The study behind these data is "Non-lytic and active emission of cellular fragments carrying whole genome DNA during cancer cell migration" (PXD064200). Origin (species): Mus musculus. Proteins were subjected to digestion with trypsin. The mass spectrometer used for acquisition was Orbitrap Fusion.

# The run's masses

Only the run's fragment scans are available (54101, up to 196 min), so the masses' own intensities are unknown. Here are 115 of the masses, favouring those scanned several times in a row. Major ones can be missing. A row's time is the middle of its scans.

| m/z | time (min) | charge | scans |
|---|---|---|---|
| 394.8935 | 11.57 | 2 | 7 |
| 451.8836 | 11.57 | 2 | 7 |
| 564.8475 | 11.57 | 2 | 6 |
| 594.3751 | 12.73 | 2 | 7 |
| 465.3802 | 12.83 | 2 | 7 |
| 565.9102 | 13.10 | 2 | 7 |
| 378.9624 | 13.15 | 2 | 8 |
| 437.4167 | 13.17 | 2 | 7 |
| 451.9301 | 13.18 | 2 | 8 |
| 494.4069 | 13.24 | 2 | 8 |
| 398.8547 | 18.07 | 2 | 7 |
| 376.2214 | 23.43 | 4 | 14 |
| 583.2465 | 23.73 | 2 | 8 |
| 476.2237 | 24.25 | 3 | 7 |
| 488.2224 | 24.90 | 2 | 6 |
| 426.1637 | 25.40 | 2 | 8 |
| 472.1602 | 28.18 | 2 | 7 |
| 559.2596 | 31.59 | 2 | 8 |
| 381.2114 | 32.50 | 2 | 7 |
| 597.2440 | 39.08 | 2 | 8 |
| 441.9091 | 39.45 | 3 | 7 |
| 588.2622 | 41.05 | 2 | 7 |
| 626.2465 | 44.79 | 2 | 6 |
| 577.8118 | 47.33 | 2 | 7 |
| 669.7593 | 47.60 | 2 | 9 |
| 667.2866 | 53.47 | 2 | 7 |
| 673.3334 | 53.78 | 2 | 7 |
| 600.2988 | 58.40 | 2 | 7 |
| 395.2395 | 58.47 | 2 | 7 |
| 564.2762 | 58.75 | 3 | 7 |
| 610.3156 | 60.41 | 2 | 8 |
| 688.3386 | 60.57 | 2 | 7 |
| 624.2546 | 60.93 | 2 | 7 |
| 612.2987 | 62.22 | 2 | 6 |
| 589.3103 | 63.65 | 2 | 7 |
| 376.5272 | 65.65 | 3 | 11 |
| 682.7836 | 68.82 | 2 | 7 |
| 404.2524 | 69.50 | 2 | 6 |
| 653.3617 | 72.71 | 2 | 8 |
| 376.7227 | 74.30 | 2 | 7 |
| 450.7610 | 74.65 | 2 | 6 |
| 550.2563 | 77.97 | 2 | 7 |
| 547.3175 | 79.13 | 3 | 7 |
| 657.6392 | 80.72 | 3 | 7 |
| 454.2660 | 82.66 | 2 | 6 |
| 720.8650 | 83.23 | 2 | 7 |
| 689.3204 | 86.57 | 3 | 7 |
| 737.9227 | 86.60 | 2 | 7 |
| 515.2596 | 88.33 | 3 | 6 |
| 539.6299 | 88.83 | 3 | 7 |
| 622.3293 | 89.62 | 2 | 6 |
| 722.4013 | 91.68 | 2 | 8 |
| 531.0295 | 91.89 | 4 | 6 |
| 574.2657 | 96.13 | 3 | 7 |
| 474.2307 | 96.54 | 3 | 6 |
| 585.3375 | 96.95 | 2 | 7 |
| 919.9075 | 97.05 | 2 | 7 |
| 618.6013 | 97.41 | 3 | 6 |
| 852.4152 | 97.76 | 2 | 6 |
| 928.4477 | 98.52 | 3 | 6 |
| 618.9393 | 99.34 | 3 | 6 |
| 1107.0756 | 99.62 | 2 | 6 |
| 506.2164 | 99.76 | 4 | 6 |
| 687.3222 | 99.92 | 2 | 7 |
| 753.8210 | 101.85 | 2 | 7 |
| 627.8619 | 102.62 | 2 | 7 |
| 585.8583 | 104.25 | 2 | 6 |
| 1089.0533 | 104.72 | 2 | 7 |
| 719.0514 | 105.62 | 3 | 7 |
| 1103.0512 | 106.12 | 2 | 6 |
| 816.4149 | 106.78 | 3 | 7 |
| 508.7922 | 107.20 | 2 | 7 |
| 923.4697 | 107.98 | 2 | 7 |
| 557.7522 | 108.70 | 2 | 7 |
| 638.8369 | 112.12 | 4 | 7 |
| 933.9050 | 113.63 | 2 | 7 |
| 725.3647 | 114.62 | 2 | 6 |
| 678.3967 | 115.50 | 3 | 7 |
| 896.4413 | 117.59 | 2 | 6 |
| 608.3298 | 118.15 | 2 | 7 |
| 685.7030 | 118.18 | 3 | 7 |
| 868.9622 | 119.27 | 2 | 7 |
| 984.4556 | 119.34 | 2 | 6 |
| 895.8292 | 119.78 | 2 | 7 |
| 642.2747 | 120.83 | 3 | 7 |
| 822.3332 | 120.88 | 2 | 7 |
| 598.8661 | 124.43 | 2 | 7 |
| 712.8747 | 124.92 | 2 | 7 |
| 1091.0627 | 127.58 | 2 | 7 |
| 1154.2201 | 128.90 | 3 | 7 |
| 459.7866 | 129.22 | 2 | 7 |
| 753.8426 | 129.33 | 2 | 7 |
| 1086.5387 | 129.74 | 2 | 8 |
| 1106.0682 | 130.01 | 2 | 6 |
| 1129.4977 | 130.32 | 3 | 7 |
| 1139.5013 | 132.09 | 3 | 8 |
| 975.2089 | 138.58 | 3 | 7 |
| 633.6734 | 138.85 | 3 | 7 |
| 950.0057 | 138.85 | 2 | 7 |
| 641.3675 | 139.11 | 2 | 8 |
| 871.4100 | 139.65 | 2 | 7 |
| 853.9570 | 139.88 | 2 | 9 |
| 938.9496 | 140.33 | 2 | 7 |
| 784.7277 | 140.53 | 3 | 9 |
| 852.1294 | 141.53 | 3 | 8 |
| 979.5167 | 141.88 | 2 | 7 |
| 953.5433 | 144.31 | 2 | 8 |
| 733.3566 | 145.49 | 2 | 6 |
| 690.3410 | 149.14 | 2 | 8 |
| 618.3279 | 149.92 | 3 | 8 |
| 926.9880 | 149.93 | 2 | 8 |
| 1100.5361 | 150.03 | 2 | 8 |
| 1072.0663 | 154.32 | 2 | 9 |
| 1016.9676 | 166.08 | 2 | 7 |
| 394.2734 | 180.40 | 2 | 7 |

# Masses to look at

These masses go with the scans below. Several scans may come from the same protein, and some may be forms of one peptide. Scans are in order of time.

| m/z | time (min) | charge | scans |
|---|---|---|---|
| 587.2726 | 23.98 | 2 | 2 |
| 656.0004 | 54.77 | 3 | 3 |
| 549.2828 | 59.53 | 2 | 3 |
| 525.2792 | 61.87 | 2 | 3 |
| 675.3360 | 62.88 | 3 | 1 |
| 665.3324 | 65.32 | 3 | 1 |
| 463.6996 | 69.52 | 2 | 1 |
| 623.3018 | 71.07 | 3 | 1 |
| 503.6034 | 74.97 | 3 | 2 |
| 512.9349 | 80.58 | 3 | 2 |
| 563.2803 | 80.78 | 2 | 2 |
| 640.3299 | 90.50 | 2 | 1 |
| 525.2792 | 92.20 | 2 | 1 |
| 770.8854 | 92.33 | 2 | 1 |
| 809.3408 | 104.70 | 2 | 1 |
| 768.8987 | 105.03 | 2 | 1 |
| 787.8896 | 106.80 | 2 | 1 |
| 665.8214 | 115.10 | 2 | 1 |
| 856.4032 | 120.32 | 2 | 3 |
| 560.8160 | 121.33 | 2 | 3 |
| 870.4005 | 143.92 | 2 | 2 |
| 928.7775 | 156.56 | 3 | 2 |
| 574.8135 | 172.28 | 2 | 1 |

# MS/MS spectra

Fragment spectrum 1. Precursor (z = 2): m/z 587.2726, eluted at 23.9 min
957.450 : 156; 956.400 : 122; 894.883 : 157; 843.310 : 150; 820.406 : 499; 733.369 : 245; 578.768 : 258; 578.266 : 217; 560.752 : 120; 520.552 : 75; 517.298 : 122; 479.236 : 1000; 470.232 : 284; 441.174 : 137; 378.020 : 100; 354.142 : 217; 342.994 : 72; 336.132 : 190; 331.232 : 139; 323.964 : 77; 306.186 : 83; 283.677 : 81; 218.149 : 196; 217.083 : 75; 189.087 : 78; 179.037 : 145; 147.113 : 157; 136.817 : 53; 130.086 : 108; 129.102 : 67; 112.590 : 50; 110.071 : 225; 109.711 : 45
Peptide: SEHSSEGELAK
Confidence: confident
Protein: Basigin (Bsg, P18572)
Fragment ions:
479.236	y9++
820.406	y8
470.232	y9-H2O++
578.768	prec-NH3++
733.369	y7
110.071	immonium H
354.142	b3
578.266	prec-H2O++
218.149	y2
336.132	b3-H2O
147.113	y1
957.450	y9
843.310	b8
331.232	y3
441.174	b4
956.400	b9
517.298	y5
130.086	y1-NH3
189.087	a2
217.083	b2
129.102	y1-H2O

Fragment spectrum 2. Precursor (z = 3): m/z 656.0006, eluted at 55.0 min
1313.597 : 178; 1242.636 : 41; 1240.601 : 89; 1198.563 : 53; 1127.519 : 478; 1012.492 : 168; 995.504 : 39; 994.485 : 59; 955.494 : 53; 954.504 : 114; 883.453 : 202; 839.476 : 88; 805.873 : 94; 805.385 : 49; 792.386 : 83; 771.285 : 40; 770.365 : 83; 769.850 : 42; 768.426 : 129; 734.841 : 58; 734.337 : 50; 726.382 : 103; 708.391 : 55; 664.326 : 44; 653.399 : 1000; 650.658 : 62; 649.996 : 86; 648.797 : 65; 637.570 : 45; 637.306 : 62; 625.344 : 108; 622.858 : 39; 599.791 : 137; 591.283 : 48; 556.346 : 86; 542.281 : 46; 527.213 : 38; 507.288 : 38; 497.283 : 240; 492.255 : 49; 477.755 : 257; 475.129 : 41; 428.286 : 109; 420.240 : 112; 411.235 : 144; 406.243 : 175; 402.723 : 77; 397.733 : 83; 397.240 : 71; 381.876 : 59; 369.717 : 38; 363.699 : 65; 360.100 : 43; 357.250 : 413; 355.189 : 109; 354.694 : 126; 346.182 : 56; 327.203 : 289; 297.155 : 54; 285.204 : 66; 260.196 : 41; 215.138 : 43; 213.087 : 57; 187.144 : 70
Peptide: RKPDQTLDEDDPGAAPLK
Confidence: confident
Protein: Basigin (Bsg, P18572)
Fragment ions:
653.399	y7
1127.519	y11
357.250	y3
327.203	y7++
477.755	b8++
497.283	b4
883.453	y9
1313.597	b11
1012.492	y10
411.235	b7-H2O++
599.791	b10++
768.426	y8
354.694	b6-H2O++
954.504	b8
420.240	b7++
428.286	y4
355.189	b6-NH3++
625.344	b5
726.382	b6
1240.601	y12
839.476	b7
556.346	y6
649.996	prec-H2O+++
187.144	internal TL-CO
285.204	b2
363.699	b6++
648.797	b11-NH3++
994.485	y10-H2O
734.841	b13++ isotope
213.087	internal PD
708.391	b6-H2O
297.155	internal PGAA
1198.563	b10
734.337	b13++
805.385	b15++
591.283	b10-NH3++
542.281	b9++
215.138	internal TL
769.850	b14++
475.129	internal DEDD
260.196	y2

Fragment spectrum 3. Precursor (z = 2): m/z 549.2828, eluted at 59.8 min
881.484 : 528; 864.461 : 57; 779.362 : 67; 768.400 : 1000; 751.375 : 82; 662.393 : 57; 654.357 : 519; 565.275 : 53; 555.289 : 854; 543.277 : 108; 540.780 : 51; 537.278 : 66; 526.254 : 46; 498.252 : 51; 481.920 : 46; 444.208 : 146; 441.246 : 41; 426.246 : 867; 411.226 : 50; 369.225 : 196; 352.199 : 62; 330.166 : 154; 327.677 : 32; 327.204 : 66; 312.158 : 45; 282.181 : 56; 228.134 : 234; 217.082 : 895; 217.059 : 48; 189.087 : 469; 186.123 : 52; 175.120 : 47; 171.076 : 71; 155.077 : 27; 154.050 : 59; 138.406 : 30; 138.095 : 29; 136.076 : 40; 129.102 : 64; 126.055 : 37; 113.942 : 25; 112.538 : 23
Peptide: SEINVEGPPR
Confidence: confident
Protein: Basigin (Bsg, P18572)
Fragment ions:
768.400	y7
217.082	b2
426.246	y4
555.289	y5
881.484	y8
654.357	y6
189.087	a2
228.134	internal IN
369.225	y3
330.166	b3
444.208	b4
543.277	b5
751.375	y7-NH3
327.204	internal INV
537.278	y5-H2O
352.199	y3-NH3
864.461	y8-NH3
175.120	y1
526.254	b5-NH3
312.158	b3-H2O
441.246	y8++

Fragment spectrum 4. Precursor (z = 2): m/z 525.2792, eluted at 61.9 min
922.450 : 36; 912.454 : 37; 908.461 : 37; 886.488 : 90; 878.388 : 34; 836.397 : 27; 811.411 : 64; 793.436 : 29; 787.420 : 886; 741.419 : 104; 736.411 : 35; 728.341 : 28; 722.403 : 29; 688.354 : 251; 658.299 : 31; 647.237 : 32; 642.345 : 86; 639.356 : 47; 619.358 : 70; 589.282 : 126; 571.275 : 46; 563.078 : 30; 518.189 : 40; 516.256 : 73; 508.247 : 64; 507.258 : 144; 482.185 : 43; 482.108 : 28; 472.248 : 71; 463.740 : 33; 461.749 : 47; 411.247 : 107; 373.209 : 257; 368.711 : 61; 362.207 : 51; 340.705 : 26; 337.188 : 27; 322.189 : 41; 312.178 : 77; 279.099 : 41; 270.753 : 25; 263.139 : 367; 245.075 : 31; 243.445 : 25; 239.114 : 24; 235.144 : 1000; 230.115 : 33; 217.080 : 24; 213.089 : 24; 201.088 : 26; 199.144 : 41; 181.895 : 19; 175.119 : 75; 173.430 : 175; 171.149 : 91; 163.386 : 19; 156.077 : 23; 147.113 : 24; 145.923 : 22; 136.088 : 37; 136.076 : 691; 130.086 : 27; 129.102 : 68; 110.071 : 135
Peptide: YVVVS(+27.99)TPEK
Confidence: likely
Other contenders: YVVVST(+27.99)PEK (unlikely)
Same sequence; the site is what is uncertain.
Protein: Basigin (Bsg, P18572)
Fragment ions for the leading candidate:
235.144	a2
787.420	y7
136.076	immonium Y
263.139	b2
373.209	y3
688.354	y6
589.282	y5
171.149	internal VV-CO
886.488	y8
129.102	y1-H2O
362.207	b3
571.275	y5-H2O
199.144	internal VV
130.086	y1-NH3
147.113	y1
217.080	internal S(+27.99)T

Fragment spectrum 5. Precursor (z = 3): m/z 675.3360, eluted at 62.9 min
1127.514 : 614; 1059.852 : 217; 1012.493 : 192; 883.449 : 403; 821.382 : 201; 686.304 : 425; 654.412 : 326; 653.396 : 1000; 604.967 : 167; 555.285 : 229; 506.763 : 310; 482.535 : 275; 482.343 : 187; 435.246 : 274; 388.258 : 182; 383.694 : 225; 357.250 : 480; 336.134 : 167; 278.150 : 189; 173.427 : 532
Peptide: RK(+58.01)PDQTLDEDDPGAAPLK
Confidence: unlikely
Protein: Basigin (Bsg, P18572), if the peptide is right
Fragment ions:
653.396	y7
1127.514	y11
357.250	y3
686.304	b11++
883.449	y9
506.763	b8++
555.285	b4
383.694	b6-H2O++
1012.493	b8
278.150	b4++

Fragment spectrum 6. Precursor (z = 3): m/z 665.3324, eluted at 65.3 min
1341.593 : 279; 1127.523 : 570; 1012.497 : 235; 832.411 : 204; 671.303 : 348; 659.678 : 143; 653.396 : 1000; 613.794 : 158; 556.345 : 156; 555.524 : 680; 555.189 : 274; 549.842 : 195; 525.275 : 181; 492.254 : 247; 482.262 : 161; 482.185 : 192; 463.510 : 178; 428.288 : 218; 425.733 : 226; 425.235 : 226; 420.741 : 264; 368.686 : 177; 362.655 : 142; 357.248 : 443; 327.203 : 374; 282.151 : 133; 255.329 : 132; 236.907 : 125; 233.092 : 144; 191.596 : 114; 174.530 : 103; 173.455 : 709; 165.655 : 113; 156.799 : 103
Peptide: no confident match

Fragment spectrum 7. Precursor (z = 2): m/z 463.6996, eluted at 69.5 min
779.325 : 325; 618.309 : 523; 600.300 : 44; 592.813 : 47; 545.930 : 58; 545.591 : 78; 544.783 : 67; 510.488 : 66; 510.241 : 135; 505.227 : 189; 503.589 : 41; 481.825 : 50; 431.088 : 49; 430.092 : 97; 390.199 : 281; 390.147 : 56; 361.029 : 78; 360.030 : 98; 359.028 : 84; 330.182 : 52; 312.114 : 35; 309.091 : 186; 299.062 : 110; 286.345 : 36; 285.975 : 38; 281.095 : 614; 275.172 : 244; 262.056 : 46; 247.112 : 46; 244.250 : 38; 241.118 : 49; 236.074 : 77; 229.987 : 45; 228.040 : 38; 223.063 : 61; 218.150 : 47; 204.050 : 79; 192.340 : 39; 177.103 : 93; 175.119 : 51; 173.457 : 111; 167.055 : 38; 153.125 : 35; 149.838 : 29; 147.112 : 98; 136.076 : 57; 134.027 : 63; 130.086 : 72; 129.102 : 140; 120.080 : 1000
Peptide: FC(+58.01)LDN(+0.98)GAK
Confidence: confident
Protein: Phosphoglycerate kinase 1 (Pgk1, P09411)
Fragment ions:
120.080	immonium F
281.095	a2
618.309	y6
779.325	y7
390.199	y4
275.172	y3
505.227	y5
309.091	b2
129.102	y1-H2O
147.112	y1
130.086	y1-NH3
218.150	y2
600.300	y6-H2O

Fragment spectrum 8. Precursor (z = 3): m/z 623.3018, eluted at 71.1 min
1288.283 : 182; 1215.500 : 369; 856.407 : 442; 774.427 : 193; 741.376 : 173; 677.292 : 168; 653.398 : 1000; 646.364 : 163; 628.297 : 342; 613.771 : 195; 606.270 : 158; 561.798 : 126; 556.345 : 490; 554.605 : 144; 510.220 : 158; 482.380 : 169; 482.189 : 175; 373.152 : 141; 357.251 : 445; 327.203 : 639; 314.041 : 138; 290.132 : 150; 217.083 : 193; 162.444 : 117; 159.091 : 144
Peptide: K(+58.01)PDQTLDEDDPGAAPLK
Confidence: unlikely
Protein: Basigin (Bsg, P18572), if the peptide is right
Fragment ions:
653.398	y7
327.203	y7++
556.345	y6
357.251	y3
856.407	b7
1215.500	b10
628.297	b5
741.376	b6
510.220	b4-NH3

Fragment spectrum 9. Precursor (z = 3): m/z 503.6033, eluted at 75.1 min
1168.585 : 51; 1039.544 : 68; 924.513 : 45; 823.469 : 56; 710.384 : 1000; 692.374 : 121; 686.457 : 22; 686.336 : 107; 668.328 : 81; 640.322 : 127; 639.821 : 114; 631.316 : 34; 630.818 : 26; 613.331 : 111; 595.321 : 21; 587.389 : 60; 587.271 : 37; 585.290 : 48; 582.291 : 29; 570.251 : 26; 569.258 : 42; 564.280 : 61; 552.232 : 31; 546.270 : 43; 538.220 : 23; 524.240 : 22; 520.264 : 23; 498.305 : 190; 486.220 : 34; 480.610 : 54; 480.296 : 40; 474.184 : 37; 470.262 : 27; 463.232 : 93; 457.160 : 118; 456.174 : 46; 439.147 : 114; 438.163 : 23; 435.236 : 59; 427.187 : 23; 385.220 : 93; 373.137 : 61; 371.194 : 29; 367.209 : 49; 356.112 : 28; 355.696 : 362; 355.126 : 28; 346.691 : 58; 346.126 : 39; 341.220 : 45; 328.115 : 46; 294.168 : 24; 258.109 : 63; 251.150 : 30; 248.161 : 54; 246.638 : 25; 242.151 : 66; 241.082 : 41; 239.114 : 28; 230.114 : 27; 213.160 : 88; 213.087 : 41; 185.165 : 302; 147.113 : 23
Peptide: VLQEDTLPDLHTK
Confidence: confident
Protein: Basigin (Bsg, P18572)
Fragment ions:
710.384	y6
355.696	y6++
185.165	a2
498.305	y4
640.322	y11-H2O++ isotope
692.374	y6-H2O
639.821	y11-H2O++
613.331	y5
686.336	b6
463.232	internal PDLH
385.220	y3
213.160	b2
668.328	b6-H2O
1039.544	y9
242.151	internal LQ
258.109	internal QE
373.137	internal QED
564.280	internal PDLHT
346.691	y6-H2O++
823.469	y7
248.161	y2
1168.585	y10
367.209	y3-H2O
585.290	b5
328.115	internal EDT-H2O
924.513	y8
341.220	b3
213.087	internal PD
480.296	y4-H2O
346.126	internal EDT
474.184	internal QEDT
486.220	internal LQED
251.150	internal LH
371.194	internal LQE
239.114	internal HT
355.126	internal QED-H2O
230.114	internal QE-CO
470.262	b4
147.113	y1
595.321	y5-H2O

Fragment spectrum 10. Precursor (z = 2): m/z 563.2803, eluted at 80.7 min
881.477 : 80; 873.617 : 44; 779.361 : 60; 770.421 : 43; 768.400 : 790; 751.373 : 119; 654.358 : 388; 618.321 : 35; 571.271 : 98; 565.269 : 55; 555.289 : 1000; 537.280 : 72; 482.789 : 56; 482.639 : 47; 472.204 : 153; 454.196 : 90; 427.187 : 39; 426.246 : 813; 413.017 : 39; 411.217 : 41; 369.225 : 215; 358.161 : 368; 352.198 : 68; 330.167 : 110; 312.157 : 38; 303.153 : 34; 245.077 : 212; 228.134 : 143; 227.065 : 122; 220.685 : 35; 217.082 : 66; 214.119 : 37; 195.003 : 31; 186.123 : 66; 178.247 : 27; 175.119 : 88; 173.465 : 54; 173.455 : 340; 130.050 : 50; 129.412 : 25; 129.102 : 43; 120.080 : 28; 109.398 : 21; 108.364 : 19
Compared with scan 3, this peptide measures about 28.00 Da heavier. Recurring here: scan 3's y1, y3, y4, y5, y6, y7 and y8. Shifted by that mass: scan 3's b2 to 245.077, b3 to 358.161, b4 to 472.204, b5 to 571.271.
Peptide: (+27.99)-SEINVEGPPR
Confidence: probable
Protein: Basigin (Bsg, P18572)
Fragment ions:
555.289	y5
426.246	y4
768.400	y7
654.358	y6
358.161	b3
369.225	y3
245.077	b2
472.204	b4
228.134	internal IN
227.065	b2-H2O
751.373	y7-NH3
330.167	a3
571.271	b5
454.196	b4-H2O
175.119	y1
881.477	y8
537.280	y5-H2O
352.198	y3-NH3
186.123	internal NV-CO
217.082	a2
214.119	internal NV

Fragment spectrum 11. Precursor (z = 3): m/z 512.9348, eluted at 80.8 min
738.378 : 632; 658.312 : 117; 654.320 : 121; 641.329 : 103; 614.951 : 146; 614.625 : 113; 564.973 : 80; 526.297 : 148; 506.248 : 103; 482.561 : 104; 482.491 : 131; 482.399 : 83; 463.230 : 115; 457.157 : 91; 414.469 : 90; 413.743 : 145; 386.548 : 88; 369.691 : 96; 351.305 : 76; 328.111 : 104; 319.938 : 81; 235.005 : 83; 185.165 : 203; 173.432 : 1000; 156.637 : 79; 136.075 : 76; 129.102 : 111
Peptide: VLQEDTLPDLHT(+27.99)K
Confidence: unlikely
Protein: Basigin (Bsg, P18572), if the peptide is right
Fragment ions:
738.378	y6
185.165	a2
526.297	y4
654.320	y11-NH3++
463.230	internal PDLH
129.102	y1-H2O
641.329	y5
369.691	y6++

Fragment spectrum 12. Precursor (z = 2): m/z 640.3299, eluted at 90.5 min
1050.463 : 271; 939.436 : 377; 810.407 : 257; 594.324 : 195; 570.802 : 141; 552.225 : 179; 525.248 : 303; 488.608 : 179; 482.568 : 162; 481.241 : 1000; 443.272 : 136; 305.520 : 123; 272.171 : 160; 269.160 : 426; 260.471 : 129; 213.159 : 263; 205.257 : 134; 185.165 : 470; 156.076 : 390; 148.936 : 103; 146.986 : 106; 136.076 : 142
Relative to scan 9, this peptide measures about 229.14 Da lighter. The peaks in common include scan 9's b2. Shifted by that mass: scan 9's y3 to 156.076 (y1 here), y4 to 269.160 (y2 here), y6 to 481.241 (y4 here), y7 to 594.324 (y5 here), y10 to 939.436 (y8 here).
Peptide: VLQEDTLPDLH
Confidence: confident
Protein: Basigin (Bsg, P18572)
Fragment ions:
481.241	y4
185.165	a2
269.160	y2
156.076	y1
939.436	y8
525.248	y9-H2O++
1050.463	y9-NH3
213.159	b2
594.324	y5

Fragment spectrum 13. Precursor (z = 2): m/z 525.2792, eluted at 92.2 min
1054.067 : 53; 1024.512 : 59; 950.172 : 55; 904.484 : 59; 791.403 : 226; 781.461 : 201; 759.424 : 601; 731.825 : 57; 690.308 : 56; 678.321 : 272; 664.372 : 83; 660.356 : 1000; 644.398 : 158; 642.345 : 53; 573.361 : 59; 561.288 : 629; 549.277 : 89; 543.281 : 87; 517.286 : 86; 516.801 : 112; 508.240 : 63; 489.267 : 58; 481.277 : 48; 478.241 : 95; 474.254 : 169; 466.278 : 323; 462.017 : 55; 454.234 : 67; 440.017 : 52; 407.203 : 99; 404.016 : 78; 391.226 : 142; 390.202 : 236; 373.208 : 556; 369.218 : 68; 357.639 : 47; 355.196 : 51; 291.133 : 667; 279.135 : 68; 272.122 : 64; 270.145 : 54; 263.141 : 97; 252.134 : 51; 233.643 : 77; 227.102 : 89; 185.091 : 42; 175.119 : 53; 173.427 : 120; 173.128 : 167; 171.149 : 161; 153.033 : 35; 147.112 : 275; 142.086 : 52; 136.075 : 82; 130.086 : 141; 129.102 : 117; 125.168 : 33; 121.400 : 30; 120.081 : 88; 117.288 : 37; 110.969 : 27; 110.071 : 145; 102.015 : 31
Peptide: (+27.99)-YVVVSTPEK
Confidence: probable
Protein: Basigin (Bsg, P18572)
Fragment ions:
660.356	y6
291.133	b2
561.288	y5
759.424	y7
373.208	y3
147.112	y1
390.202	b3
474.254	y4
130.086	y1-NH3
129.102	y1-H2O
263.141	a2
227.102	internal PE
543.281	y5-H2O
136.075	immonium Y
489.267	b4
642.345	y6-H2O
355.196	y3-H2O

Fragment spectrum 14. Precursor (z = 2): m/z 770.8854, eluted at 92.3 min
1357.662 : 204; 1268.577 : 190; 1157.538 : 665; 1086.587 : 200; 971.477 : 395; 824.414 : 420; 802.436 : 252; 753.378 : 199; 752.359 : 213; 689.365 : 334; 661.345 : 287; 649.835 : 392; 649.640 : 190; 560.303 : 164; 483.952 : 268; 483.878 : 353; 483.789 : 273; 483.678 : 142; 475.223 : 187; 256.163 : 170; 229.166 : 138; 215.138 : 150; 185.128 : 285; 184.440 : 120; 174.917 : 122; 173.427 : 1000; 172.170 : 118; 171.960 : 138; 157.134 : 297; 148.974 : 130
Peptide: ALAQGEFYTLDGQK
Confidence: confident
Protein: Cell surface hyaluronidase (Cemip2, Q5FWI3)
Fragment ions:
1157.538	y10
824.414	y7
971.477	y8
157.134	a2
661.345	y6
185.128	b2
1268.577	y11-NH3
256.163	b3
560.303	y5

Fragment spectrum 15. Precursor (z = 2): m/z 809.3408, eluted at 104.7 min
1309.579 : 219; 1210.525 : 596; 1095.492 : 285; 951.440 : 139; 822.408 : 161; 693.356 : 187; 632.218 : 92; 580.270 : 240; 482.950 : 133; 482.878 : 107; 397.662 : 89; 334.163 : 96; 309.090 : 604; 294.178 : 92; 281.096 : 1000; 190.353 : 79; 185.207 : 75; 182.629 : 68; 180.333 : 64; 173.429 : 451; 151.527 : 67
Peptide: C(+58.01)FVDGSEEIGNDFK
Confidence: confident
Protein: Coxsackievirus and adenovirus receptor homolog (Cxadr, P97792)
Fragment ions:
281.096	a2
309.090	b2
1210.525	y11
1095.492	y10
580.270	y5
1309.579	y12
693.356	y6
822.408	y7
951.440	y8
294.178	y2

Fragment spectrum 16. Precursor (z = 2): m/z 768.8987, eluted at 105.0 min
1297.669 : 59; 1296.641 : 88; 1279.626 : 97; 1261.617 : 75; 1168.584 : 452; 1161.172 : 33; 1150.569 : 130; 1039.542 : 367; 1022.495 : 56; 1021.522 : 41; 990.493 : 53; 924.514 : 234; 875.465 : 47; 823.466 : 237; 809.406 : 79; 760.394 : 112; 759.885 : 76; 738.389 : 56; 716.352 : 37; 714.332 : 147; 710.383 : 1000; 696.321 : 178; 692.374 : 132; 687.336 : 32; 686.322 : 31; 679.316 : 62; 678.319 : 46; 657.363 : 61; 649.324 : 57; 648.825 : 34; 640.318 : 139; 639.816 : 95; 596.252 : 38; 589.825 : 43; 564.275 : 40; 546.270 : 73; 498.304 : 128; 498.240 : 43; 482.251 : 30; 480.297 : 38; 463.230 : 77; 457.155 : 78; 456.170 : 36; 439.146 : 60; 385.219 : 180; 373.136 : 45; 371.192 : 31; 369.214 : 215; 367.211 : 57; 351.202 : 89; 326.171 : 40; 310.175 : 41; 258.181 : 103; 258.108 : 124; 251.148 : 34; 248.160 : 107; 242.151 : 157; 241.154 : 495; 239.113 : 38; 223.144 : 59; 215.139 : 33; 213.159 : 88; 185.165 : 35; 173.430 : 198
Relative to scan 9, the neutral mass is about 27.99 Da heavier. Recurring here: that scan's y2, y3, y4, y6, y7, y8, y9 and y10. Moved by the same mass: that scan's b2 to 241.154, b3 to 369.214, b6 to 714.332.
Peptide: (+27.99)-VLQEDTLPDLHTK
Confidence: probable
Protein: Basigin (Bsg, P18572)
Fragment ions:
710.383	y6
241.154	b2
1168.584	y10
1039.542	y9
823.466	y7
924.514	y8
369.214	b3
385.219	y3
696.321	b6-H2O
242.151	internal LQ
714.332	b6
640.318	y11-NH3++
692.374	y6-H2O
1150.569	y10-H2O
498.304	y4
258.108	internal QE
248.160	y2
1279.626	y11-NH3
639.816	y11-H2O++
351.202	b3-H2O
1296.641	y11
213.159	a2
809.406	b7-H2O
463.230	internal PDLH
223.144	b2-H2O
367.211	y3-H2O
373.136	internal QED
1021.522	y9-H2O
564.275	internal PDLHT
326.171	internal LPD
596.252	b5-NH3
239.113	internal HT
480.297	y4-H2O
251.148	internal LH
648.825	y11++
215.139	internal TL
687.336	b12-NH3++
371.192	internal LQE

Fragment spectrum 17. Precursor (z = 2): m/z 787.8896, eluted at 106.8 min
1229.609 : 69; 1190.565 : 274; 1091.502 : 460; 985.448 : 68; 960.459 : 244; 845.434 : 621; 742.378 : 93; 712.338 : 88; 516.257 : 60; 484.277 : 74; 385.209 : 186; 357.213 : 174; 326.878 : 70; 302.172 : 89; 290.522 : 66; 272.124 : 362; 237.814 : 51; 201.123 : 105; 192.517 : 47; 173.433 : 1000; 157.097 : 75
Peptide: GVDIVMDPLGGSDTAK
Confidence: probable
Protein: Synaptic vesicle membrane protein VAT-1 homolog (Vat1, Q62465)
Fragment ions:
845.434	y9
1091.502	y11
272.124	b3
1190.565	y12
960.459	y10
385.209	b4
357.213	a4
201.123	y2-NH3
302.172	y3-NH3
712.338	b7-H2O
157.097	b2
484.277	b5

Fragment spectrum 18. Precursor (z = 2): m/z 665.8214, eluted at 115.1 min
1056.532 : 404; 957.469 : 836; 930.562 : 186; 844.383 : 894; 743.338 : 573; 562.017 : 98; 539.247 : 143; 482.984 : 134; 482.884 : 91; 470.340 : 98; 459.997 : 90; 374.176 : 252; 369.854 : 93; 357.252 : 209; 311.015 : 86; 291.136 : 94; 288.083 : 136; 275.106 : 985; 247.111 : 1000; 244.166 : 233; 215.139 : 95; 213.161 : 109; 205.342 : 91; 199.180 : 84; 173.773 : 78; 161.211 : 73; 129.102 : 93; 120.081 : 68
Peptide: C(+58.01)LVLTGFGGYDK
Confidence: probable
Protein: Synaptic vesicle membrane protein VAT-1 homolog (Vat1, Q62465)
Fragment ions:
247.111	a2
275.106	b2
844.383	y8
957.469	y9
743.338	y7
1056.532	y10
374.176	b3
539.247	y5
213.161	internal LV
215.139	internal LT
129.102	y1-H2O
120.081	immonium F

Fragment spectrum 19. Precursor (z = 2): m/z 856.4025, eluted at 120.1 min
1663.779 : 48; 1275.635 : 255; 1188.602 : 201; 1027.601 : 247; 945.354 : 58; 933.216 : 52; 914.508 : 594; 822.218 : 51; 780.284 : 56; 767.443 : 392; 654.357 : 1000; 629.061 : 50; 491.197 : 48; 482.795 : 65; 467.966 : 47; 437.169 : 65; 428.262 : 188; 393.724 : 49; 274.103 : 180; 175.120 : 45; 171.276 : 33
Peptide: SGEYSC(+58.01)IFLPEPVGR
Confidence: confident
Protein: Basigin (Bsg, P18572)
Fragment ions:
654.357	y6
914.508	y8
767.443	y7
1275.635	y11
1027.601	y9
1188.602	y10
428.262	y4
274.103	b3
437.169	b4
945.354	b8
780.284	b7-H2O
175.120	y1

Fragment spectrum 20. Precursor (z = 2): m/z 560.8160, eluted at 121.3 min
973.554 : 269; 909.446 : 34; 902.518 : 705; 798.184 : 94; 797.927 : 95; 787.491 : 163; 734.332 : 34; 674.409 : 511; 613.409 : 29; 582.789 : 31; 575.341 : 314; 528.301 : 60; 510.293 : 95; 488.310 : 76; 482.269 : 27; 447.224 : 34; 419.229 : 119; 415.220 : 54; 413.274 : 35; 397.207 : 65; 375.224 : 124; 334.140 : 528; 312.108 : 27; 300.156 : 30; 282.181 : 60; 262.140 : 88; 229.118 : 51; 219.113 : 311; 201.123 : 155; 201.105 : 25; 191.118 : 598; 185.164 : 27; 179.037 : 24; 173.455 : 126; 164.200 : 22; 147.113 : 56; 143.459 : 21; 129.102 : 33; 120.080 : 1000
Peptide: FADIVSILDK
Confidence: confident
Protein: Ephrin type-A receptor 2 (Epha2, Q03145)
Fragment ions:
120.080	immonium F
902.518	y8
191.118	a2
334.140	b3
674.409	y6
575.341	y5
219.113	b2
973.554	y9
787.491	y7
201.123	internal SI
375.224	y3
419.229	a4
262.140	y2
488.310	y4
147.113	y1
415.220	internal DIVS
229.118	internal DI
413.274	internal IVSI
447.224	b4
129.102	y1-H2O
300.156	internal ADI

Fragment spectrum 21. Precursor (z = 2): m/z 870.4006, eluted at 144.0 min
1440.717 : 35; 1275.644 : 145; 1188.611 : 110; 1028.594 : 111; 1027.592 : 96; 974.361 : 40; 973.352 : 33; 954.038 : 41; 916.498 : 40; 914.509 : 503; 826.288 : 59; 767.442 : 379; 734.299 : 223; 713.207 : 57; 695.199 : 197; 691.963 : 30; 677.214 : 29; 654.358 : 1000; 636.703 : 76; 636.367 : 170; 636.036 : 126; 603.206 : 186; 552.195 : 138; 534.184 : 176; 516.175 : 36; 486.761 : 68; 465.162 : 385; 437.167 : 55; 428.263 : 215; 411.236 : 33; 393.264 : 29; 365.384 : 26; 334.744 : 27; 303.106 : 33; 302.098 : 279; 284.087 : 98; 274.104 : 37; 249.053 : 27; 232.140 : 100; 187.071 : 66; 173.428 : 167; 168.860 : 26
Against scan 19, this peptide measures about 28.00 Da heavier. Shared peaks include scan 19's y4, y6, y7, y8, y9, y10 and y11. Moved by the same mass: that scan's b3 to 302.098, b4 to 465.162, b8 to 973.352.
Peptide: (+27.99)-SGEYSC(+58.01)IFLPEPVGR
Confidence: probable
Other contenders: S(+27.99)GEYSC(+58.01)IFLPEPVGR (unlikely)
Same sequence; the site is what is uncertain.
Protein: Basigin (Bsg, P18572)
Fragment ions for the leading candidate:
654.358	y6
914.509	y8
465.162	b4
767.442	y7
302.098	b3
428.263	y4
695.199	b6-H2O
534.184	b5-H2O
1275.644	y11
552.195	b5
1028.594	y9 isotope
1188.611	y10
232.140	y2
284.087	b3-H2O
1027.592	y9
187.071	internal GE
826.288	b7
713.207	b6
437.167	a4
974.361	b8 isotope
274.104	a3
973.352	b8
411.236	y4-NH3
249.053	internal SC(+58.01)

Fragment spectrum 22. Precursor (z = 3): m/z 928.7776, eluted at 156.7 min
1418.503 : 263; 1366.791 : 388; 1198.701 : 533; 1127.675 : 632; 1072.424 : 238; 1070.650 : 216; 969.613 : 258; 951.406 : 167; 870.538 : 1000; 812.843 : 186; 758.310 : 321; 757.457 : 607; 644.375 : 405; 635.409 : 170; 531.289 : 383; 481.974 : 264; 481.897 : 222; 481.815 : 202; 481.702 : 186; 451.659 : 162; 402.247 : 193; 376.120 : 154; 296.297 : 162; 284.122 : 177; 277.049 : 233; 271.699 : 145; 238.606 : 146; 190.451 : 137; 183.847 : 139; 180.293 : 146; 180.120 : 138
Peptide: DC(+58.01)VGPEVENAC(+58.01)ANPAAGTVILLENLR
Confidence: confident
Protein: Phosphoglycerate kinase 1 (Pgk1, P09411)
Fragment ions:
870.538	y7
1127.675	y10
757.457	y6
1198.701	y11
644.375	y5
1366.791	y13
531.289	y4
758.310	b7
1418.503	b13
969.613	y8
1072.424	b10
277.049	b2
1070.650	y9
402.247	y3
284.122	internal GPE
376.120	b3

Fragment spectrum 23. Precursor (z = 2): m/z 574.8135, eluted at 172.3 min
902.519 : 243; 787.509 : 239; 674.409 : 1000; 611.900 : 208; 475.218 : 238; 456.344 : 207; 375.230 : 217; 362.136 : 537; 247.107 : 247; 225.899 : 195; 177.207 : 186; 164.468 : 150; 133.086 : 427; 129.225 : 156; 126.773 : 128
Peptide: (+27.99)-FADIVSILDK
Confidence: possible
Protein: Ephrin type-A receptor 2 (Epha2, Q03145), if the peptide is right
Fragment ions:
674.409	y6
362.136	b3
247.107	b2
902.519	y8
475.218	b4
375.230	y3

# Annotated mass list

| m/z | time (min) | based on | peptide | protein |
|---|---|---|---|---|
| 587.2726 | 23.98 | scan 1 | SEHSSEGELAK | Bsg |
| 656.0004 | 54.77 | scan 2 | RKPDQTLDEDDPGAAPLK | Bsg |
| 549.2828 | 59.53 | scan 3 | SEINVEGPPR | Bsg |
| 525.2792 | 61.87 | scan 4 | YVVVS(+27.99)TPEK (site uncertain) | Bsg |
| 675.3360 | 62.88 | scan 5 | RK(+58.01)PDQTLDEDDPGAAPLK (only a guess) | Bsg, if the peptide is right |
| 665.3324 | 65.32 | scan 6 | unknown | - |
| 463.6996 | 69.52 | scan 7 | FC(+58.01)LDN(+0.98)GAK | Pgk1 |
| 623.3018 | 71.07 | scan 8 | K(+58.01)PDQTLDEDDPGAAPLK (only a guess) | Bsg, if the peptide is right |
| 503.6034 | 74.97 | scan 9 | VLQEDTLPDLHTK | Bsg |
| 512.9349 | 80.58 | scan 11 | VLQEDTLPDLHT(+27.99)K (only a guess) | Bsg, if the peptide is right |
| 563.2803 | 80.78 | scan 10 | (+27.99)-SEINVEGPPR | Bsg |
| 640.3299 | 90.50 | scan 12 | VLQEDTLPDLH | Bsg |
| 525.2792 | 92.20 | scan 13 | (+27.99)-YVVVSTPEK | Bsg |
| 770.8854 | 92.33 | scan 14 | ALAQGEFYTLDGQK | Cemip2 |
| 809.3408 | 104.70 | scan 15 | C(+58.01)FVDGSEEIGNDFK | Cxadr |
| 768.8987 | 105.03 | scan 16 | (+27.99)-VLQEDTLPDLHTK | Bsg |
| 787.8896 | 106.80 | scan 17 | GVDIVMDPLGGSDTAK | Vat1 |
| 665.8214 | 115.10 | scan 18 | C(+58.01)LVLTGFGGYDK | Vat1 |
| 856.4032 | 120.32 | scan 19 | SGEYSC(+58.01)IFLPEPVGR | Bsg |
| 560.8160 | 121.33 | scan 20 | FADIVSILDK | Epha2 |
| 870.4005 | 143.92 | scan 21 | (+27.99)-SGEYSC(+58.01)IFLPEPVGR (site uncertain) | Bsg |
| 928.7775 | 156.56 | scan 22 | DC(+58.01)VGPEVENAC(+58.01)ANPAAGTVILLENLR | Pgk1 |
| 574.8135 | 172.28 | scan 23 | (+27.99)-FADIVSILDK (only a guess) | Epha2, if the peptide is right |

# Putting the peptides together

- Scans 1, 2, 3, 4, 9, 10, 12, 13, 16, 19 and 21: 7 peptides of Basigin (Bsg, P18572). These scans cover residues 177-189, 198-222, 229-239, 278-286 and 353-370 of its 389 residues. Scans 5, 8 and 11 may belong here too.
- Scans 7 and 22: 2 peptides of Phosphoglycerate kinase 1 (Pgk1, P09411). These scans cover residues 49-56 and 98-123 of its 417 residues.
- Scans 17 and 18: 2 peptides of Synaptic vesicle membrane protein VAT-1 homolog (Vat1, Q62465). These scans cover residues 63-74 and 269-284 of its 406 residues.